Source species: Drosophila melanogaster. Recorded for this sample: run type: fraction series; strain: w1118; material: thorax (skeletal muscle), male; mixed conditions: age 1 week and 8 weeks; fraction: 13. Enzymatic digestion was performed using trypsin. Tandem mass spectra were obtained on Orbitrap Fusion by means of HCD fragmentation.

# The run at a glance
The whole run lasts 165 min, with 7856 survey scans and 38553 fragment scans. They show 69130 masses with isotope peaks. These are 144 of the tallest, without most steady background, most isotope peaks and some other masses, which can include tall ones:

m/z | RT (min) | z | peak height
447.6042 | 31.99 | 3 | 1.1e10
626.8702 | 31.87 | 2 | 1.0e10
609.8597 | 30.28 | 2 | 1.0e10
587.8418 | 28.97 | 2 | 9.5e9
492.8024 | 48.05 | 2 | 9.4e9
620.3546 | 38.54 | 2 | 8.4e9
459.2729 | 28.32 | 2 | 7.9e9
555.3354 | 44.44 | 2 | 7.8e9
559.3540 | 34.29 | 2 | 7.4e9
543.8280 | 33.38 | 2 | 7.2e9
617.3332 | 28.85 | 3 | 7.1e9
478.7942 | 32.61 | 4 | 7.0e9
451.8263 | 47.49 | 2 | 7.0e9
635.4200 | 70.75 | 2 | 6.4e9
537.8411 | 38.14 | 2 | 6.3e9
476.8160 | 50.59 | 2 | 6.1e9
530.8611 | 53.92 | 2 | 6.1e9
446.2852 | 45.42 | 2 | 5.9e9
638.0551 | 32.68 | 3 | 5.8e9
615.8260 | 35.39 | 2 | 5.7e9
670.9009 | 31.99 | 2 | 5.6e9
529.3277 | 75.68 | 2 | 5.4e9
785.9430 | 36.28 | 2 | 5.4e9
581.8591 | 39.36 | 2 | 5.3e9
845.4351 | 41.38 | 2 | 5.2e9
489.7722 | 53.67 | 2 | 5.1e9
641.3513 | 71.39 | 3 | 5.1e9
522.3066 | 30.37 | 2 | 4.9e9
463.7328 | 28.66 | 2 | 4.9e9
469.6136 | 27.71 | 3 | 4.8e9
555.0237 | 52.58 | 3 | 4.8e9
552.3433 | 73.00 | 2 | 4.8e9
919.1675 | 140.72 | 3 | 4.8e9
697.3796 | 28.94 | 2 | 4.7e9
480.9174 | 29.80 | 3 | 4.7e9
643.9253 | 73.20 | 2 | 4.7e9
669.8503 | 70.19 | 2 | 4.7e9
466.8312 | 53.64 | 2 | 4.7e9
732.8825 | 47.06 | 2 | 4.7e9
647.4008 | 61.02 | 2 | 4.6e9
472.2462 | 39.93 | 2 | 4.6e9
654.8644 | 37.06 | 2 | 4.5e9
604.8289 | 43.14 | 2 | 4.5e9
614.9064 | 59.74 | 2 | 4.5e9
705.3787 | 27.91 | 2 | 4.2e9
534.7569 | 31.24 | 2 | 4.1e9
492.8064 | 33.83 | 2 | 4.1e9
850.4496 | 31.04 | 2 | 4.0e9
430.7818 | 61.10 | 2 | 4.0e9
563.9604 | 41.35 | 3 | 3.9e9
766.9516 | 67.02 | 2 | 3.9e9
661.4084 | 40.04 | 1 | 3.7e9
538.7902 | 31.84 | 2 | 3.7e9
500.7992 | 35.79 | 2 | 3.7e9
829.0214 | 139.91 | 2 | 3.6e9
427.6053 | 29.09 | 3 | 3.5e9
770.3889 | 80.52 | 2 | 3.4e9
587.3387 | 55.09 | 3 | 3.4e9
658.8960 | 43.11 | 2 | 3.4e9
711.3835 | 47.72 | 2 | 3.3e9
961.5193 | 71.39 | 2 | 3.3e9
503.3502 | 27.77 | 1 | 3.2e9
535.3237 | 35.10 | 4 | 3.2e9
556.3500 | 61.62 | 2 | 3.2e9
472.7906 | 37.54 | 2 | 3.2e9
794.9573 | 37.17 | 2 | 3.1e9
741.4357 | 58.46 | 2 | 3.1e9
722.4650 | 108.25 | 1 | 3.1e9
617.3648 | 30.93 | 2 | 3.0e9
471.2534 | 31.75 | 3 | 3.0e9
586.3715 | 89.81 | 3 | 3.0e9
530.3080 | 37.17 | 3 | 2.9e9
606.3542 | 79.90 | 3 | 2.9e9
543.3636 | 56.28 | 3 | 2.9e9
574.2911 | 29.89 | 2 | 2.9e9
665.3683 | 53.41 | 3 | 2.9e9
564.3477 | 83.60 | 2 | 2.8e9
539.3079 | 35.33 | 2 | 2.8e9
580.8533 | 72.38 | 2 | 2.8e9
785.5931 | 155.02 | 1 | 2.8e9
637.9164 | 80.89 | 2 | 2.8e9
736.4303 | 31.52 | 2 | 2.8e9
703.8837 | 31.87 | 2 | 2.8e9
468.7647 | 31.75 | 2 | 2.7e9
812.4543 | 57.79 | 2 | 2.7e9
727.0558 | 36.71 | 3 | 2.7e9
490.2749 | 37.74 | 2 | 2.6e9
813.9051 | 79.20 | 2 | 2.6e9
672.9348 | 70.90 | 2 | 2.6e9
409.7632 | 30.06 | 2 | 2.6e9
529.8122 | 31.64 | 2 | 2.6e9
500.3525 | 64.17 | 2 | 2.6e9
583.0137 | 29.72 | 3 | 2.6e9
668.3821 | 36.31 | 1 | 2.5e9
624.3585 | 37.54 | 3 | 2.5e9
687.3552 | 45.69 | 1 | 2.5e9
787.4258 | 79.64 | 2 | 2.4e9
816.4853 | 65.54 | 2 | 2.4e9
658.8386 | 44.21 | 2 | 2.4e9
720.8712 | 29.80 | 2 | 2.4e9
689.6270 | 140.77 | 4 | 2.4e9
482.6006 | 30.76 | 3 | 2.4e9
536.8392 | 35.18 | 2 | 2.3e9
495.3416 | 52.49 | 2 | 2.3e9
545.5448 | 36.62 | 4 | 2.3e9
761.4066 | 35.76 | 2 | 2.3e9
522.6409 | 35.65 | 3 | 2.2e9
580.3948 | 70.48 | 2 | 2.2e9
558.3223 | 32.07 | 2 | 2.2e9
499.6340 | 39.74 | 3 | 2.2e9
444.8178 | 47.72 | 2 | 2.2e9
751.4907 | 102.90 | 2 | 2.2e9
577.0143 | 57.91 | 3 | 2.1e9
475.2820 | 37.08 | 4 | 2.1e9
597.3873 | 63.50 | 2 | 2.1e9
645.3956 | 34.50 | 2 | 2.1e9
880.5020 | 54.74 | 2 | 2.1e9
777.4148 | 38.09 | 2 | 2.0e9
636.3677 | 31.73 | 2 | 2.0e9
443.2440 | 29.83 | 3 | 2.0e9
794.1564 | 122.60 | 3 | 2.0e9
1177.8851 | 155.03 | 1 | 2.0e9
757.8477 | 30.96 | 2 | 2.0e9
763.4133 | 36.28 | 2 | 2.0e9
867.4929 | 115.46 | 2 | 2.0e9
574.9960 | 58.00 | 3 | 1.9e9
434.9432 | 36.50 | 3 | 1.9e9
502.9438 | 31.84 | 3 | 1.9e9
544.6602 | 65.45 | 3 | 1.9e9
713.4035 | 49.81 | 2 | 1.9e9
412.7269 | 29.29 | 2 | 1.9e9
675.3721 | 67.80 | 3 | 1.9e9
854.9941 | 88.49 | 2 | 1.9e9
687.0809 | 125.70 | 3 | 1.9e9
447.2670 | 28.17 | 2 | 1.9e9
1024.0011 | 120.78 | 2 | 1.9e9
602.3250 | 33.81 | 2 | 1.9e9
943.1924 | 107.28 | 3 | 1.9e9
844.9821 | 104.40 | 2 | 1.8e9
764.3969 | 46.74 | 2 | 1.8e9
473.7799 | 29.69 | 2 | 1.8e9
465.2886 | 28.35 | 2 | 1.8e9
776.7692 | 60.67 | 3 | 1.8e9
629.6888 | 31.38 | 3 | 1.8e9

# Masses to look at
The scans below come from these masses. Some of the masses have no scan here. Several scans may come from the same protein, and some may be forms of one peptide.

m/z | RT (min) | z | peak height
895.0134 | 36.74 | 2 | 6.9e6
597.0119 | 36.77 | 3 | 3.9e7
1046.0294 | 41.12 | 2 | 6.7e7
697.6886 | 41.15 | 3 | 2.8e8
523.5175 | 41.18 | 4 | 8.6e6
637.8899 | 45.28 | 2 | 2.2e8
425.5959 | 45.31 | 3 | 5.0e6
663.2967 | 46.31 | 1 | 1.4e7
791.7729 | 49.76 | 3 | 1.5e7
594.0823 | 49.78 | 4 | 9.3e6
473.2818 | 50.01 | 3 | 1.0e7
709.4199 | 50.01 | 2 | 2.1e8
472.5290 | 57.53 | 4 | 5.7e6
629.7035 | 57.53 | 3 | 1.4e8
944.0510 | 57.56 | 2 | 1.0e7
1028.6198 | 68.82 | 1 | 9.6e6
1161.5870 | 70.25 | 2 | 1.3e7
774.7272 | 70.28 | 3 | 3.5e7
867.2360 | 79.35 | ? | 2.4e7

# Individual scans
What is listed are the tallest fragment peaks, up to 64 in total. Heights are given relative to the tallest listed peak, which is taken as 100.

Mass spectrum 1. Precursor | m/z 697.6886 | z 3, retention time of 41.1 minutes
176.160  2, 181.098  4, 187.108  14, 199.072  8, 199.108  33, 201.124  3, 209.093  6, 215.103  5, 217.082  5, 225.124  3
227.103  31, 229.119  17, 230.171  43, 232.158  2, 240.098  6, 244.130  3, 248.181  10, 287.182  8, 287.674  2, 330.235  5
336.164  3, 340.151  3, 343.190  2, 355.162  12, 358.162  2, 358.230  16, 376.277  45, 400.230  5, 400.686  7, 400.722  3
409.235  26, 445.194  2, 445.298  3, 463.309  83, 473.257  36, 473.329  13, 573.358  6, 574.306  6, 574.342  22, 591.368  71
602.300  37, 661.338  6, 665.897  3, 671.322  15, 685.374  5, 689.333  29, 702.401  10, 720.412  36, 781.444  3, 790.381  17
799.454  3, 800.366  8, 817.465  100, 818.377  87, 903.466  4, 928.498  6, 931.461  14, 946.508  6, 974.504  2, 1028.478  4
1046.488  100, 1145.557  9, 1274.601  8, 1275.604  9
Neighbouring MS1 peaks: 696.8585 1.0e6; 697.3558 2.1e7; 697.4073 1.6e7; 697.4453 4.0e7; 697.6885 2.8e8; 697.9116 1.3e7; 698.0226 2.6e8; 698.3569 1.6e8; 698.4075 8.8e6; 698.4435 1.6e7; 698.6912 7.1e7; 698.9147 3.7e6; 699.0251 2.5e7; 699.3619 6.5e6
Peptide: (tmt)-QDESELDVEPEQSK(tmt)
Est. probability: 99%
Also possible: none
Annotated peaks: internal DV-CO (187.108); internal ES-H2O (199.072); internal EP-CO (199.108); internal LD-CO (201.124); internal EP-H2O (209.093); internal DV (215.103); internal ES (217.082); internal EP (227.103); internal LD (229.119); cleaved tag (230.171); y2 2+ (232.158); y3-H2O 2+ (287.182); y3-NH3 2+ (287.674); a1 (330.235); internal ELD-H2O (340.151); internal PEQ (355.162); internal ELD (358.162); b1 (358.230); y1 (376.277); y5-H2O 2+ (400.230); y5-NH3 2+ (400.722); y5 2+ (409.235); internal SELD (445.194); y2-H2O (445.298); y2 (463.309); b2 (473.257); y3-H2O (573.358); a3 (574.306); y3-NH3 (574.342); y3 (591.368); b3 (602.300); a4 (661.338); b4-H2O (671.322); b4 (689.333); y4-H2O (702.401); y4 (720.412); a5 (790.381); y5-H2O (799.454); b5-H2O (800.366); y5 (817.465); b5 (818.377); a6 (903.466); y6-H2O (928.498); b6 (931.461); y6 (946.508); b7-H2O (1028.478); b7 (1046.488); b8 (1145.557); b9 (1274.601); b9 isotope (1275.604)

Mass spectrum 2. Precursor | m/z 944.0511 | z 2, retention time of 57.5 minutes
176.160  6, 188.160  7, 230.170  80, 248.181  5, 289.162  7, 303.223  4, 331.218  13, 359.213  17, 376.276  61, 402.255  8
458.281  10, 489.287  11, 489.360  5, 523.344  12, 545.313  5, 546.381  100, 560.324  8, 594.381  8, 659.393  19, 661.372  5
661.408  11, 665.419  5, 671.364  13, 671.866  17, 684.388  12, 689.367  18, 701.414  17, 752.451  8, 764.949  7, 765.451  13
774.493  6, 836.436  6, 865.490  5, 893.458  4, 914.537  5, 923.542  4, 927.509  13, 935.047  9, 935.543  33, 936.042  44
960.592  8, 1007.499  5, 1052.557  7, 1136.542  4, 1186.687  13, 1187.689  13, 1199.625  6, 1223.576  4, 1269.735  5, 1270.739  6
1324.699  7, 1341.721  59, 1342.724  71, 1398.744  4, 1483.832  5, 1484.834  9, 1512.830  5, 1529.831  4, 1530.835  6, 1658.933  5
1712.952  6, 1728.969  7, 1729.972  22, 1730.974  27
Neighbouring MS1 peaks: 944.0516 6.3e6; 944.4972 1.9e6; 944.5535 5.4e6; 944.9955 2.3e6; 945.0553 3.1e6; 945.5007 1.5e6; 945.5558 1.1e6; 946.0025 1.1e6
Peptide: (tmt)-EVSRPESVIDGIK(tmt)
Est. probability: 99%
Also possible: none
Annotated peaks: cleaved tag (230.170); a1 (331.218); b1 (359.213); y1 (376.276); b2 (458.281); y2 (489.360); b3 (545.313); y3 (546.381); y4 (661.408); b10 2+ (671.364); b10 2+ isotope (671.866); b4-NH3 (684.388); b4 (701.414); y12 2+ (764.949); y5 (774.493); b6 (927.509); precursor-H2O 2+ (935.047); precursor-NH3 2+ (935.543); precursor-NH3 2+ isotope (936.042); y7 (960.592); y9 (1186.687); y9 isotope (1187.689); b10-NH3 (1324.699); b10 (1341.721); b10 isotope (1342.724); b11 (1398.744)

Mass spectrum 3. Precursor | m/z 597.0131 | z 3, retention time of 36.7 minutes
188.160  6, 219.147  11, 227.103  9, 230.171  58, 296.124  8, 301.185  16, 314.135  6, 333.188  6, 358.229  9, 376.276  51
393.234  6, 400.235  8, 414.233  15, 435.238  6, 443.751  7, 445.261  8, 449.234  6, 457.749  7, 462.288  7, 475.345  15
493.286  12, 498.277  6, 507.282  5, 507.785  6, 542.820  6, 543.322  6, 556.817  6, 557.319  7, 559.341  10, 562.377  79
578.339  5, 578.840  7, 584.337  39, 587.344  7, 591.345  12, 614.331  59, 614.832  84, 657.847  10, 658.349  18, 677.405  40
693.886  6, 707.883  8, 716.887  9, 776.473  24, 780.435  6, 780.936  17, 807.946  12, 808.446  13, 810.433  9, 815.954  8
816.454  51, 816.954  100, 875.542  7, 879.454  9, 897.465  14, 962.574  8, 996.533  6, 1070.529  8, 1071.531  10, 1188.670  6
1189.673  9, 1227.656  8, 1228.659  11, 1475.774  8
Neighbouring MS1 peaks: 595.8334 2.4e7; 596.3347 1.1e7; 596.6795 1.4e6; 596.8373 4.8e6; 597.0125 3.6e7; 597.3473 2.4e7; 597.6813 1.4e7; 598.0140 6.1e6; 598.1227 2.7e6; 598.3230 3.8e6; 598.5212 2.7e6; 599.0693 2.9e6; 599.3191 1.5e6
Peptide: (tmt)-GASRPESVVDSVK(tmt)
Est. probability: 99%
Also possible: none
Annotated peaks: internal PE (227.103); cleaved tag (230.171); internal PES-H2O (296.124); b4 2+ (301.185); internal PES (314.135); b2 (358.229); y1 (376.276); b6 2+ (414.233); b3 (445.261); b7-NH3 2+ (449.234); b7 2+ (457.749); y2 (475.345); b8-H2O 2+ (498.277); b8 2+ (507.282); b8 2+ isotope (507.785); b9 2+ (556.817); b9 2+ isotope (557.319); y3 (562.377); b4-NH3 (584.337); b10 2+ (614.331); b10 2+ isotope (614.832); b11 2+ (657.847); y4 (677.405); y5 (776.473); b6-NH3 (810.433); y6 (875.542); b7-NH3 (897.465); y7 (962.574); b8-NH3 (996.533); y9 (1188.670); y9 isotope (1189.673); b10 (1227.656); b10 isotope (1228.659)

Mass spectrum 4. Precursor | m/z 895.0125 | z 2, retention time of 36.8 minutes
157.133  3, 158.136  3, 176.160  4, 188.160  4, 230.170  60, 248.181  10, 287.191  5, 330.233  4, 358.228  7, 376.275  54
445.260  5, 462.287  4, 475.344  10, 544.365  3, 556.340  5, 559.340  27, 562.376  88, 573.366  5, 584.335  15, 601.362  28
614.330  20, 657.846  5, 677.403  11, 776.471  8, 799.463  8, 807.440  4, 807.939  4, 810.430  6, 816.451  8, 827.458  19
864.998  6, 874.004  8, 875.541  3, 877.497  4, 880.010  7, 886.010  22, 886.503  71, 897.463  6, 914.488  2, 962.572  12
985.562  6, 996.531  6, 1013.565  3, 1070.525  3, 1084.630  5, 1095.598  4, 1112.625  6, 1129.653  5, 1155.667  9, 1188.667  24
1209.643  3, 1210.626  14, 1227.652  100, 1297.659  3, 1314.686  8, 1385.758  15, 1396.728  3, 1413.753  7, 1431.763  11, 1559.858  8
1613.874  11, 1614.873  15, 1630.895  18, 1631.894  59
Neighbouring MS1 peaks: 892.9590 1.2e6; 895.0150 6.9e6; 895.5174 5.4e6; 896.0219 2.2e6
Same neutral mass as scan 3, in a different charge state and at about the same time. Recurring here: scan 3's y1, y2, y3, y4, y5, y6, y7 and y9.
Peptide: (tmt)-GASRPESVVDSVK(tmt)
Est. probability: 99%
Also possible: none
Annotated peaks: cleaved tag (230.170); b1 (287.191); a2 (330.233); b2 (358.228); y1 (376.275); b3 (445.260); y2 (475.344); y3-H2O (544.365); y3 (562.376); a4 (573.366); b4-NH3 (584.335); b4 (601.362); b10 2+ (614.330); b11 2+ (657.846); y4 (677.403); y5 (776.471); a6 (799.463); b6-NH3 (810.430); b6 (827.458); y6 (875.541); precursor-H2O 2+ (886.010); precursor-NH3 2+ (886.503); b7-NH3 (897.463); b7 (914.488); y7 (962.572); a8 (985.562); b8-NH3 (996.531); b8 (1013.565); a9 (1084.630); b9-NH3 (1095.598); b9 (1112.625); y9 (1188.667); b10-H2O (1209.643); b10-NH3 (1210.626); b10 (1227.652); b11-NH3 (1297.659); b11 (1314.686); a12 (1385.758); b12-NH3 (1396.728); b12 (1413.753)

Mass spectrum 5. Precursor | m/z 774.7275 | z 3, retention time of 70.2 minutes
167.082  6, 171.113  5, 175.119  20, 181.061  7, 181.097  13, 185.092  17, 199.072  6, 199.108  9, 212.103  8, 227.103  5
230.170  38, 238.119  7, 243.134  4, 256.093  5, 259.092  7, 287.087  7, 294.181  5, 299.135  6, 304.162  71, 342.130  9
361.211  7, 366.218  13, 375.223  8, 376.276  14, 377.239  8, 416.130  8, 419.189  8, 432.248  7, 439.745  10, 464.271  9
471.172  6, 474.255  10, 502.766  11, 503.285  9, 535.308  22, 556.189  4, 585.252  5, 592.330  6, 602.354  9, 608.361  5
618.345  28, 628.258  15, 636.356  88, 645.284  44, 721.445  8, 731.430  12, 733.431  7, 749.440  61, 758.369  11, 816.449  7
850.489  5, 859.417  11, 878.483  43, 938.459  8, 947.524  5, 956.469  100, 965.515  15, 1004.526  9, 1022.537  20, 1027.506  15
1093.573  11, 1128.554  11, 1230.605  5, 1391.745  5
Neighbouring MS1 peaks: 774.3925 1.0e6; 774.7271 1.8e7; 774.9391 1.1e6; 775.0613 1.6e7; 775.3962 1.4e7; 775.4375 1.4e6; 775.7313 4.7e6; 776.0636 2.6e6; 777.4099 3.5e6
Peptide: (tmt)-FSATIESGATTAPTLPEDER
Est. probability: 99%
Also possible: none
Annotated peaks: internal PT-CO (171.113); y1 (175.119); internal PT-H2O (181.097); internal PT (199.108); internal PE (227.103); cleaved tag (230.170); internal IE (243.134); y2 (304.162); internal PED (342.130); b1 (377.239); y3 (419.189); b2 (464.271); internal PEDE (471.172); b3 (535.308); a4 (608.361); b4-H2O (618.345); y5-NH3 (628.258); b4 (636.356); y5 (645.284); a5 (721.445); b5-H2O (731.430); b5 (749.440); y6 (758.369); a6 (850.489); y7 (859.417); b6 (878.483); y8-H2O (938.459); y8 (956.469); b7 (965.515); b8-H2O (1004.526); b8 (1022.537); y9 (1027.506); b9 (1093.573); y10 (1128.554)
Looks chimeric with: (tmt)-MAAVVDEVEK(tmt) [z=2] - y1 (376.276); b2 (432.248); b3 (503.285); b4 (602.354); y4 (733.431); b6 (816.449); y6 (947.524)

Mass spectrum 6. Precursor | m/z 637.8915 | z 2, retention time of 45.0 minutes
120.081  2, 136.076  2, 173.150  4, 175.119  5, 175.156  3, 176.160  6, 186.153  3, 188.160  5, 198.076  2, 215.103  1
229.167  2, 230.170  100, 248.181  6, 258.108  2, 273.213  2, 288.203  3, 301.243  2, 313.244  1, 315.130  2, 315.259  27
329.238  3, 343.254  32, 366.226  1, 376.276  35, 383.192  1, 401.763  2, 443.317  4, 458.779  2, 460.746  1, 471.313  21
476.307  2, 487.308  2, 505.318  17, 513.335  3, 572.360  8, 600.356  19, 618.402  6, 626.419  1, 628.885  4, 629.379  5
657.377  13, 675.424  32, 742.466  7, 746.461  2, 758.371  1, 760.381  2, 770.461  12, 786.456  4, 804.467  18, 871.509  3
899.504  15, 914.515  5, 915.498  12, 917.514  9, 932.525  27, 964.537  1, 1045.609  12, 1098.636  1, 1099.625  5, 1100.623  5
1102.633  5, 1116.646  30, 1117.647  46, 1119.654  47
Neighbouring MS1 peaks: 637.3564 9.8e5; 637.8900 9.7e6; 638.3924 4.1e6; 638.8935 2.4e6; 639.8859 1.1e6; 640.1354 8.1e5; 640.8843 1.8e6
Peptide: (tmt)-IQEGLEK(tmt)
Est. probability: 99%
Also possible: none
Annotated peaks: cleaved tag (230.170); internal QE (258.108); internal QEG (315.130); a1 (315.259); b1 (343.254); y1 (376.276); a2 (443.317); b2 (471.313); y2-H2O (487.308); y2 (505.318); a3 (572.360); b3 (600.356); y3 (618.402); precursor-H2O 2+ (628.885); precursor-NH3 2+ (629.379); b4 (657.377); y4 (675.424); a5 (742.466); b5 (770.461); y5-H2O (786.456); y5 (804.467); a6 (871.509); b6 (899.504); y6-H2O (914.515); y6-NH3 (915.498); y6 (932.525)

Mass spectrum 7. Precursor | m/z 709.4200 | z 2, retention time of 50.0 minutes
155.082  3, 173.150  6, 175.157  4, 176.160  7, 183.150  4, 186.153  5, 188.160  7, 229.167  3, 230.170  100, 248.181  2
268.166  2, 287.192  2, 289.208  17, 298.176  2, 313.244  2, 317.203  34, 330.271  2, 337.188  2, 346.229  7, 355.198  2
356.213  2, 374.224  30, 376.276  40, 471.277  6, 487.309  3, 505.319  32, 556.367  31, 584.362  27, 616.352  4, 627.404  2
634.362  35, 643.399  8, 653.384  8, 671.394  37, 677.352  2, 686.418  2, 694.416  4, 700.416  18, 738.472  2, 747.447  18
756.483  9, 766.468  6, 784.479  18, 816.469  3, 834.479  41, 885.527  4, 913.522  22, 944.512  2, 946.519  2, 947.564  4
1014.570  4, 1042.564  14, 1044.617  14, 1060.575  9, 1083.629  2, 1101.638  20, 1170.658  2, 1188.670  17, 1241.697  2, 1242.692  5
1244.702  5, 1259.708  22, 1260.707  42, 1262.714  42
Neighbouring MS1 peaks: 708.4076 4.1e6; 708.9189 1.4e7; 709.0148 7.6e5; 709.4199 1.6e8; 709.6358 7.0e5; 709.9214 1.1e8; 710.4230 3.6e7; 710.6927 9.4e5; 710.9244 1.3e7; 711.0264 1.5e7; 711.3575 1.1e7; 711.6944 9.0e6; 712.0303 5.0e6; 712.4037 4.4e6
Peptide: (tmt)-SGPISIEEK(tmt)
Est. probability: 99%
Also possible: none
Annotated peaks: internal GP (155.082); cleaved tag (230.170); internal GPI (268.166); a1 (289.208); internal PIS (298.176); b1 (317.203); a2 (346.229); internal GPIS (355.198); b2-H2O (356.213); b2 (374.224); y1 (376.276); b3 (471.277); y2-H2O (487.309); y2 (505.319); a4 (556.367); b4 (584.362); y3-H2O (616.352); y3 (634.362); a5 (643.399); b5-H2O (653.384); b5 (671.394); precursor-H2O 2+ (700.416); y4 (747.447); a6 (756.483); b6-H2O (766.468); b6 (784.479); y5-H2O (816.469); y5 (834.479); a7 (885.527); b7 (913.522); y6 (947.564); a8 (1014.570); b8 (1042.564); y7 (1044.617); y8-H2O (1083.629); y8 (1101.638)

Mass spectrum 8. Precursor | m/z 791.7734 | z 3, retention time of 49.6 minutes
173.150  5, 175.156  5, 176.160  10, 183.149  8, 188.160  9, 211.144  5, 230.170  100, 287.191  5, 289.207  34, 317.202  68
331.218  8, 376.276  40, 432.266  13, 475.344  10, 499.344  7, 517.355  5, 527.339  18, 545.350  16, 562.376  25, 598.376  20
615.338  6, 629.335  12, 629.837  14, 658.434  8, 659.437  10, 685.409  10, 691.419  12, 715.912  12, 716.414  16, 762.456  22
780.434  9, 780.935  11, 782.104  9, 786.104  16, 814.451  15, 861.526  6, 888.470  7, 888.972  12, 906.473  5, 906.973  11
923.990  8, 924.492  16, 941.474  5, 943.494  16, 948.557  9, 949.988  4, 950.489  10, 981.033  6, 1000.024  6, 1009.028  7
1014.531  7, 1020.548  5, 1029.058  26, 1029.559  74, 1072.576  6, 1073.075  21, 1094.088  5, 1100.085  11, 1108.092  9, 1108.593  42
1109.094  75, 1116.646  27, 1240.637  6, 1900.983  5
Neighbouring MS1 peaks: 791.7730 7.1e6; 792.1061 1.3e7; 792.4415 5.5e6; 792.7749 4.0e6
Peptide: (tmt)-SPLASEEASRPASVAESVK(tmt)
Est. probability: 99%
Also possible: none
Annotated peaks: internal PL-CO (183.149); internal PL (211.144); cleaved tag (230.170); a1 (289.207); b1 (317.202); y1 (376.276); y2 (475.344); a3 (499.344); b3 (527.339); y3-NH3 (545.350); y3 (562.376); b4 (598.376); b10 2+ (629.335); b10 2+ isotope (629.837); b5 (685.409); y4 (691.419); y12 2+ (715.912); y12 2+ isotope (716.414); y5 (762.456); y13 2+ (780.434); y13 2+ isotope (780.935); precursor-NH3 3+ (786.104); b6 (814.451); y6 (861.526); y15 2+ (888.470); y15 2+ isotope (888.972); b16 2+ (906.473); y16 2+ (923.990); y16 2+ isotope (924.492); b17-NH3 2+ (941.474); b7 (943.494); y7 (948.557); b17 2+ (949.988); b17 2+ isotope (950.489); b8 (1014.531); y18-NH3 2+ (1020.548); y18 2+ (1029.058); y9 (1116.646); b10-NH3 (1240.637)

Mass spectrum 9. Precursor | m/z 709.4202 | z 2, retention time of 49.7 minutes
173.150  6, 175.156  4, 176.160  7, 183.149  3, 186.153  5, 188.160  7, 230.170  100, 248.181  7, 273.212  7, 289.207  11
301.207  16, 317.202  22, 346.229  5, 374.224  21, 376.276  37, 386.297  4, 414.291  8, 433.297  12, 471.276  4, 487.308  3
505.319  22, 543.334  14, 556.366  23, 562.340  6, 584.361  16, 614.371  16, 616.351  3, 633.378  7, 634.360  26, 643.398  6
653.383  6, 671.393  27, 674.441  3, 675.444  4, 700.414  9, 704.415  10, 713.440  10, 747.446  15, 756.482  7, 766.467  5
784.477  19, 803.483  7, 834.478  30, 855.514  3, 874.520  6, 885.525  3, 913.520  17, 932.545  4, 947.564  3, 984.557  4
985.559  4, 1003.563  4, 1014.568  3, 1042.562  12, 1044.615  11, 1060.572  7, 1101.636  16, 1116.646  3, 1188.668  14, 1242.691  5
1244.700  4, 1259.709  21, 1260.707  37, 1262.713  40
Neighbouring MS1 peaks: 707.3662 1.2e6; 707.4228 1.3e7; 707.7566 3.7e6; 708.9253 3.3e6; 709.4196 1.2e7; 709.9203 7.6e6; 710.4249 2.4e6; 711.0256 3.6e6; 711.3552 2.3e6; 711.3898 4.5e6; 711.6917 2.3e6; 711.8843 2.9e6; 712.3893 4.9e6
The same precursor as scan 7 and at about the same time. Shared peaks include scan 7's y1, y2, y3, y4, y5, y6, y7 and y8.
Peptide: (tmt)-SGPISIEEK(tmt)
Est. probability: 99%
Also possible: none
Annotated peaks: cleaved tag (230.170); a1 (289.207); b1 (317.202); a2 (346.229); b2 (374.224); y1 (376.276); b3 (471.276); y2-H2O (487.308); y2 (505.319); a4 (556.366); b4 (584.361); y3-H2O (616.351); y3 (634.360); a5 (643.398); b5-H2O (653.383); b5 (671.393); precursor-H2O 2+ (700.414); y4 (747.446); a6 (756.482); b6-H2O (766.467); b6 (784.477); y5 (834.478); a7 (885.525); b7 (913.520); y6 (947.564); a8 (1014.568); b8 (1042.562); y7 (1044.615); y8 (1101.636)

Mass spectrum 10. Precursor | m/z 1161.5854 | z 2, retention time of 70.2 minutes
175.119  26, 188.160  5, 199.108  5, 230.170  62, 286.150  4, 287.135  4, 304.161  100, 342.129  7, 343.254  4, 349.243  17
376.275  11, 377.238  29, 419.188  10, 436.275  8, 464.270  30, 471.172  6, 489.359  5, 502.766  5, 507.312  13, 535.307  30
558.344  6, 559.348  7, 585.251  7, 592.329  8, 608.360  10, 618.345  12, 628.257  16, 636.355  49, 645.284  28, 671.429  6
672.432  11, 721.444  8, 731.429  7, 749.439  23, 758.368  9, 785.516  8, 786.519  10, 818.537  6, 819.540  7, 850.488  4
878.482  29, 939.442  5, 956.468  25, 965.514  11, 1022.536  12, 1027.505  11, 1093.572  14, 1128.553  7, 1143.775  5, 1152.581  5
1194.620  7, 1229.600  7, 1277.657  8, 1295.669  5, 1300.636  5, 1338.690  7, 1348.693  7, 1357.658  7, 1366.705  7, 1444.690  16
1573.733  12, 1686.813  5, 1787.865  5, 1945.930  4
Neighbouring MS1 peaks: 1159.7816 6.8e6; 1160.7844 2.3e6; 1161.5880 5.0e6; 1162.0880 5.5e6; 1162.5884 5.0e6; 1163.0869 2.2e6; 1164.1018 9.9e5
The same neutral mass as scan 5, at another charge and at about the same time. The peaks in common include that scan's y1, y2, y3, y5, y6, y8, y9 and y10.
Peptide: (tmt)-FSATIESGATTAPTLPEDER
Est. probability: 99%
Also possible: none
Annotated peaks: y1 (175.119); internal PT (199.108); cleaved tag (230.170); y2-H2O (286.150); y2-NH3 (287.135); y2 (304.161); internal PED (342.129); a1 (349.243); b1 (377.238); y3 (419.188); a2 (436.275); b2 (464.270); internal PEDE (471.172); a3 (507.312); b3 (535.307); a4 (608.360); b4-H2O (618.345); y5-NH3 (628.257); b4 (636.355); y5 (645.284); a5 (721.444); b5-H2O (731.429); b5 (749.439); y6 (758.368); a6 (850.488); b6 (878.482); y8-NH3 (939.442); y8 (956.468); b7 (965.514); b8 (1022.536); y9 (1027.505); b9 (1093.572); y10 (1128.553); precursor-H2O 2+ (1152.581); b10 (1194.620); y11 (1229.600); b11-H2O (1277.657); b11 (1295.669); y12 (1300.636); b12-H2O (1348.693); y13 (1357.658); b12 (1366.705); y14 (1444.690); y15 (1573.733); y16 (1686.813); y17 (1787.865); y19 (1945.930)

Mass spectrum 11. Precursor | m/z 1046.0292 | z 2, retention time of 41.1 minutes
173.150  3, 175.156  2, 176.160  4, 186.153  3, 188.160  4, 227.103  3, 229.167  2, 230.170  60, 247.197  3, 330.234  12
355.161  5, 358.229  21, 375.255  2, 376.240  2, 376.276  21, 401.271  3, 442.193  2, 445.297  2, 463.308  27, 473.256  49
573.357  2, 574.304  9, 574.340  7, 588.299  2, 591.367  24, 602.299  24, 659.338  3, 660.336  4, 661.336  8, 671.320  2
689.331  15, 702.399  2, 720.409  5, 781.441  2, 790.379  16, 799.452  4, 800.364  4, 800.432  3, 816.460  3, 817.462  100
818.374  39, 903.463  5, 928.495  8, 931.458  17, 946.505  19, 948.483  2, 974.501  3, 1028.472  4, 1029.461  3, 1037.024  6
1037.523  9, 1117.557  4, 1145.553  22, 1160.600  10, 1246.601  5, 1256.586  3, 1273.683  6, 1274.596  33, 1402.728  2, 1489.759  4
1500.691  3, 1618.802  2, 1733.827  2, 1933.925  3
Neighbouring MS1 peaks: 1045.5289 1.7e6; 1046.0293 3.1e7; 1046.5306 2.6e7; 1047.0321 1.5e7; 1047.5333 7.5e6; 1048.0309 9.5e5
The same neutral mass as scan 1, at another charge and at about the same time. The peaks in common include scan 1's b8, b9, y1, y2, y3, y4, y5 and y6.
Peptide: (tmt)-QDESELDVEPEQSK(tmt)
Est. probability: 99%
Also possible: none
Annotated peaks: internal EP (227.103); cleaved tag (230.170); a1 (330.234); internal PEQ (355.161); b1 (358.229); y1 (376.276); internal PEQS (442.193); y2-H2O (445.297); y2 (463.308); b2 (473.256); y3-H2O (573.357); a3 (574.304); y3-NH3 (574.340); y3 (591.367); b3 (602.299); a4 (661.336); b4-H2O (671.320); b4 (689.331); y4-H2O (702.399); y4 (720.409); a5 (790.379); y5-H2O (799.452); b5-H2O (800.364); y5-NH3 (800.432); y5 (817.462); b5 (818.374); a6 (903.463); y6-H2O (928.495); b6 (931.458); y6 (946.505); b7-H2O (1028.472); b7-NH3 (1029.461); precursor-H2O 2+ (1037.024); precursor-NH3 2+ (1037.523); a8 (1117.557); b8 (1145.553); y8 (1160.600); a9 (1246.601); b9-H2O (1256.586); y9 (1273.683); b9 (1274.596); y10 (1402.728); y11 (1489.759); b11 (1500.691); y12 (1618.802); y13 (1733.827)

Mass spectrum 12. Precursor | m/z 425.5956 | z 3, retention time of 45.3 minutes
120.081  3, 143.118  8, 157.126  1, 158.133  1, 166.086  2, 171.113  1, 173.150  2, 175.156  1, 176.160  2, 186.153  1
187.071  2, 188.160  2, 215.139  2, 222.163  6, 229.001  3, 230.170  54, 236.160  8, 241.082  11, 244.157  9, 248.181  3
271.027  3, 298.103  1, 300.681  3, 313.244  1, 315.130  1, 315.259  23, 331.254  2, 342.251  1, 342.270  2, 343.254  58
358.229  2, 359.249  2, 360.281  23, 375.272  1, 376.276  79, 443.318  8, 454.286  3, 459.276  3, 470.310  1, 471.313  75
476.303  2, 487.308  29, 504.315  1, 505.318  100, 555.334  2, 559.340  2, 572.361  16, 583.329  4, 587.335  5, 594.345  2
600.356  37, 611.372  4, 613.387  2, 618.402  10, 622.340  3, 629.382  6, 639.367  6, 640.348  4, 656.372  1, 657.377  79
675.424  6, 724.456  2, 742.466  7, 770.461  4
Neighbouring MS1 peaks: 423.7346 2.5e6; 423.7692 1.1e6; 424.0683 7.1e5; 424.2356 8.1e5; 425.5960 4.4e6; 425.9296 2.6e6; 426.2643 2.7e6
Same neutral mass as scan 6, at another charge and at about the same time. The peaks in common include that scan's b2, b3, b4, b5, y1, y2, y3 and y4.
Peptide: (tmt)-IQEGLEK(tmt)
Est. probability: 99%
Also possible: none
Annotated peaks: internal GL-CO (143.118); internal GL (171.113); internal EG (187.071); cleaved tag (230.170); y2-H2O 2+ (244.157); internal QEG (315.130); a1 (315.259); b1 (343.254); y1-NH3 (359.249); y1 (376.276); a2 (443.318); b2-NH3 (454.286); b2 (471.313); y2-H2O (487.308); y2 (505.318); a3 (572.361); b3-NH3 (583.329); b3 (600.356); y3 (618.402); a4 (629.382); b4-H2O (639.367); b4-NH3 (640.348); b4 (657.377); y4 (675.424); a5 (742.466); b5 (770.461)

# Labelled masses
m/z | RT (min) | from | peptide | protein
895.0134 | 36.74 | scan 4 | (tmt)-GASRPESVVDSVK(tmt) | futsch
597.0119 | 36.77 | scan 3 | (tmt)-GASRPESVVDSVK(tmt) | futsch
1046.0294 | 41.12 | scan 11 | (tmt)-QDESELDVEPEQSK(tmt) | futsch
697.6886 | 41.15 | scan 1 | (tmt)-QDESELDVEPEQSK(tmt) | futsch
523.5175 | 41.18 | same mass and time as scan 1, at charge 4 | (tmt)-QDESELDVEPEQSK(tmt) | futsch
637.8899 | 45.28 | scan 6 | (tmt)-IQEGLEK(tmt) | futsch
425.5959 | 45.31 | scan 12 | (tmt)-IQEGLEK(tmt) | futsch
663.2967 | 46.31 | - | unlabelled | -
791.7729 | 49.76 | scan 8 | (tmt)-SPLASEEASRPASVAESVK(tmt) | futsch
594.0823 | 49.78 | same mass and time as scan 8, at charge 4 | (tmt)-SPLASEEASRPASVAESVK(tmt) | futsch
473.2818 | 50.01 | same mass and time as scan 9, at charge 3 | (tmt)-SGPISIEEK(tmt) | futsch
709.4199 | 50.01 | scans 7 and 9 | (tmt)-SGPISIEEK(tmt) | futsch
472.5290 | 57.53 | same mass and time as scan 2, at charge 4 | (tmt)-EVSRPESVIDGIK(tmt) | futsch
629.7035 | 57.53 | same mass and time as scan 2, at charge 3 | (tmt)-EVSRPESVIDGIK(tmt) | futsch
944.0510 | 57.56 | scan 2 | (tmt)-EVSRPESVIDGIK(tmt) | futsch
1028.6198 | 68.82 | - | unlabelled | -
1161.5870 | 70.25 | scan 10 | (tmt)-FSATIESGATTAPTLPEDER | futsch
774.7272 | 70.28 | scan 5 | (tmt)-FSATIESGATTAPTLPEDER | futsch
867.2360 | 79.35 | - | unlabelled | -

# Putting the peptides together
- Scans 1, 2, 3, 4, 5, 6, 7, 8, 9, 10, 11 and 12: 7 peptides of Microtubule-associated protein futsch (futsch, Q9W596). These scans cover residues 556-562, 1098-1111, 1184-1203, 1708-1720, 2025-2043, 2456-2468 and 4414-4422 of its 5495 residues.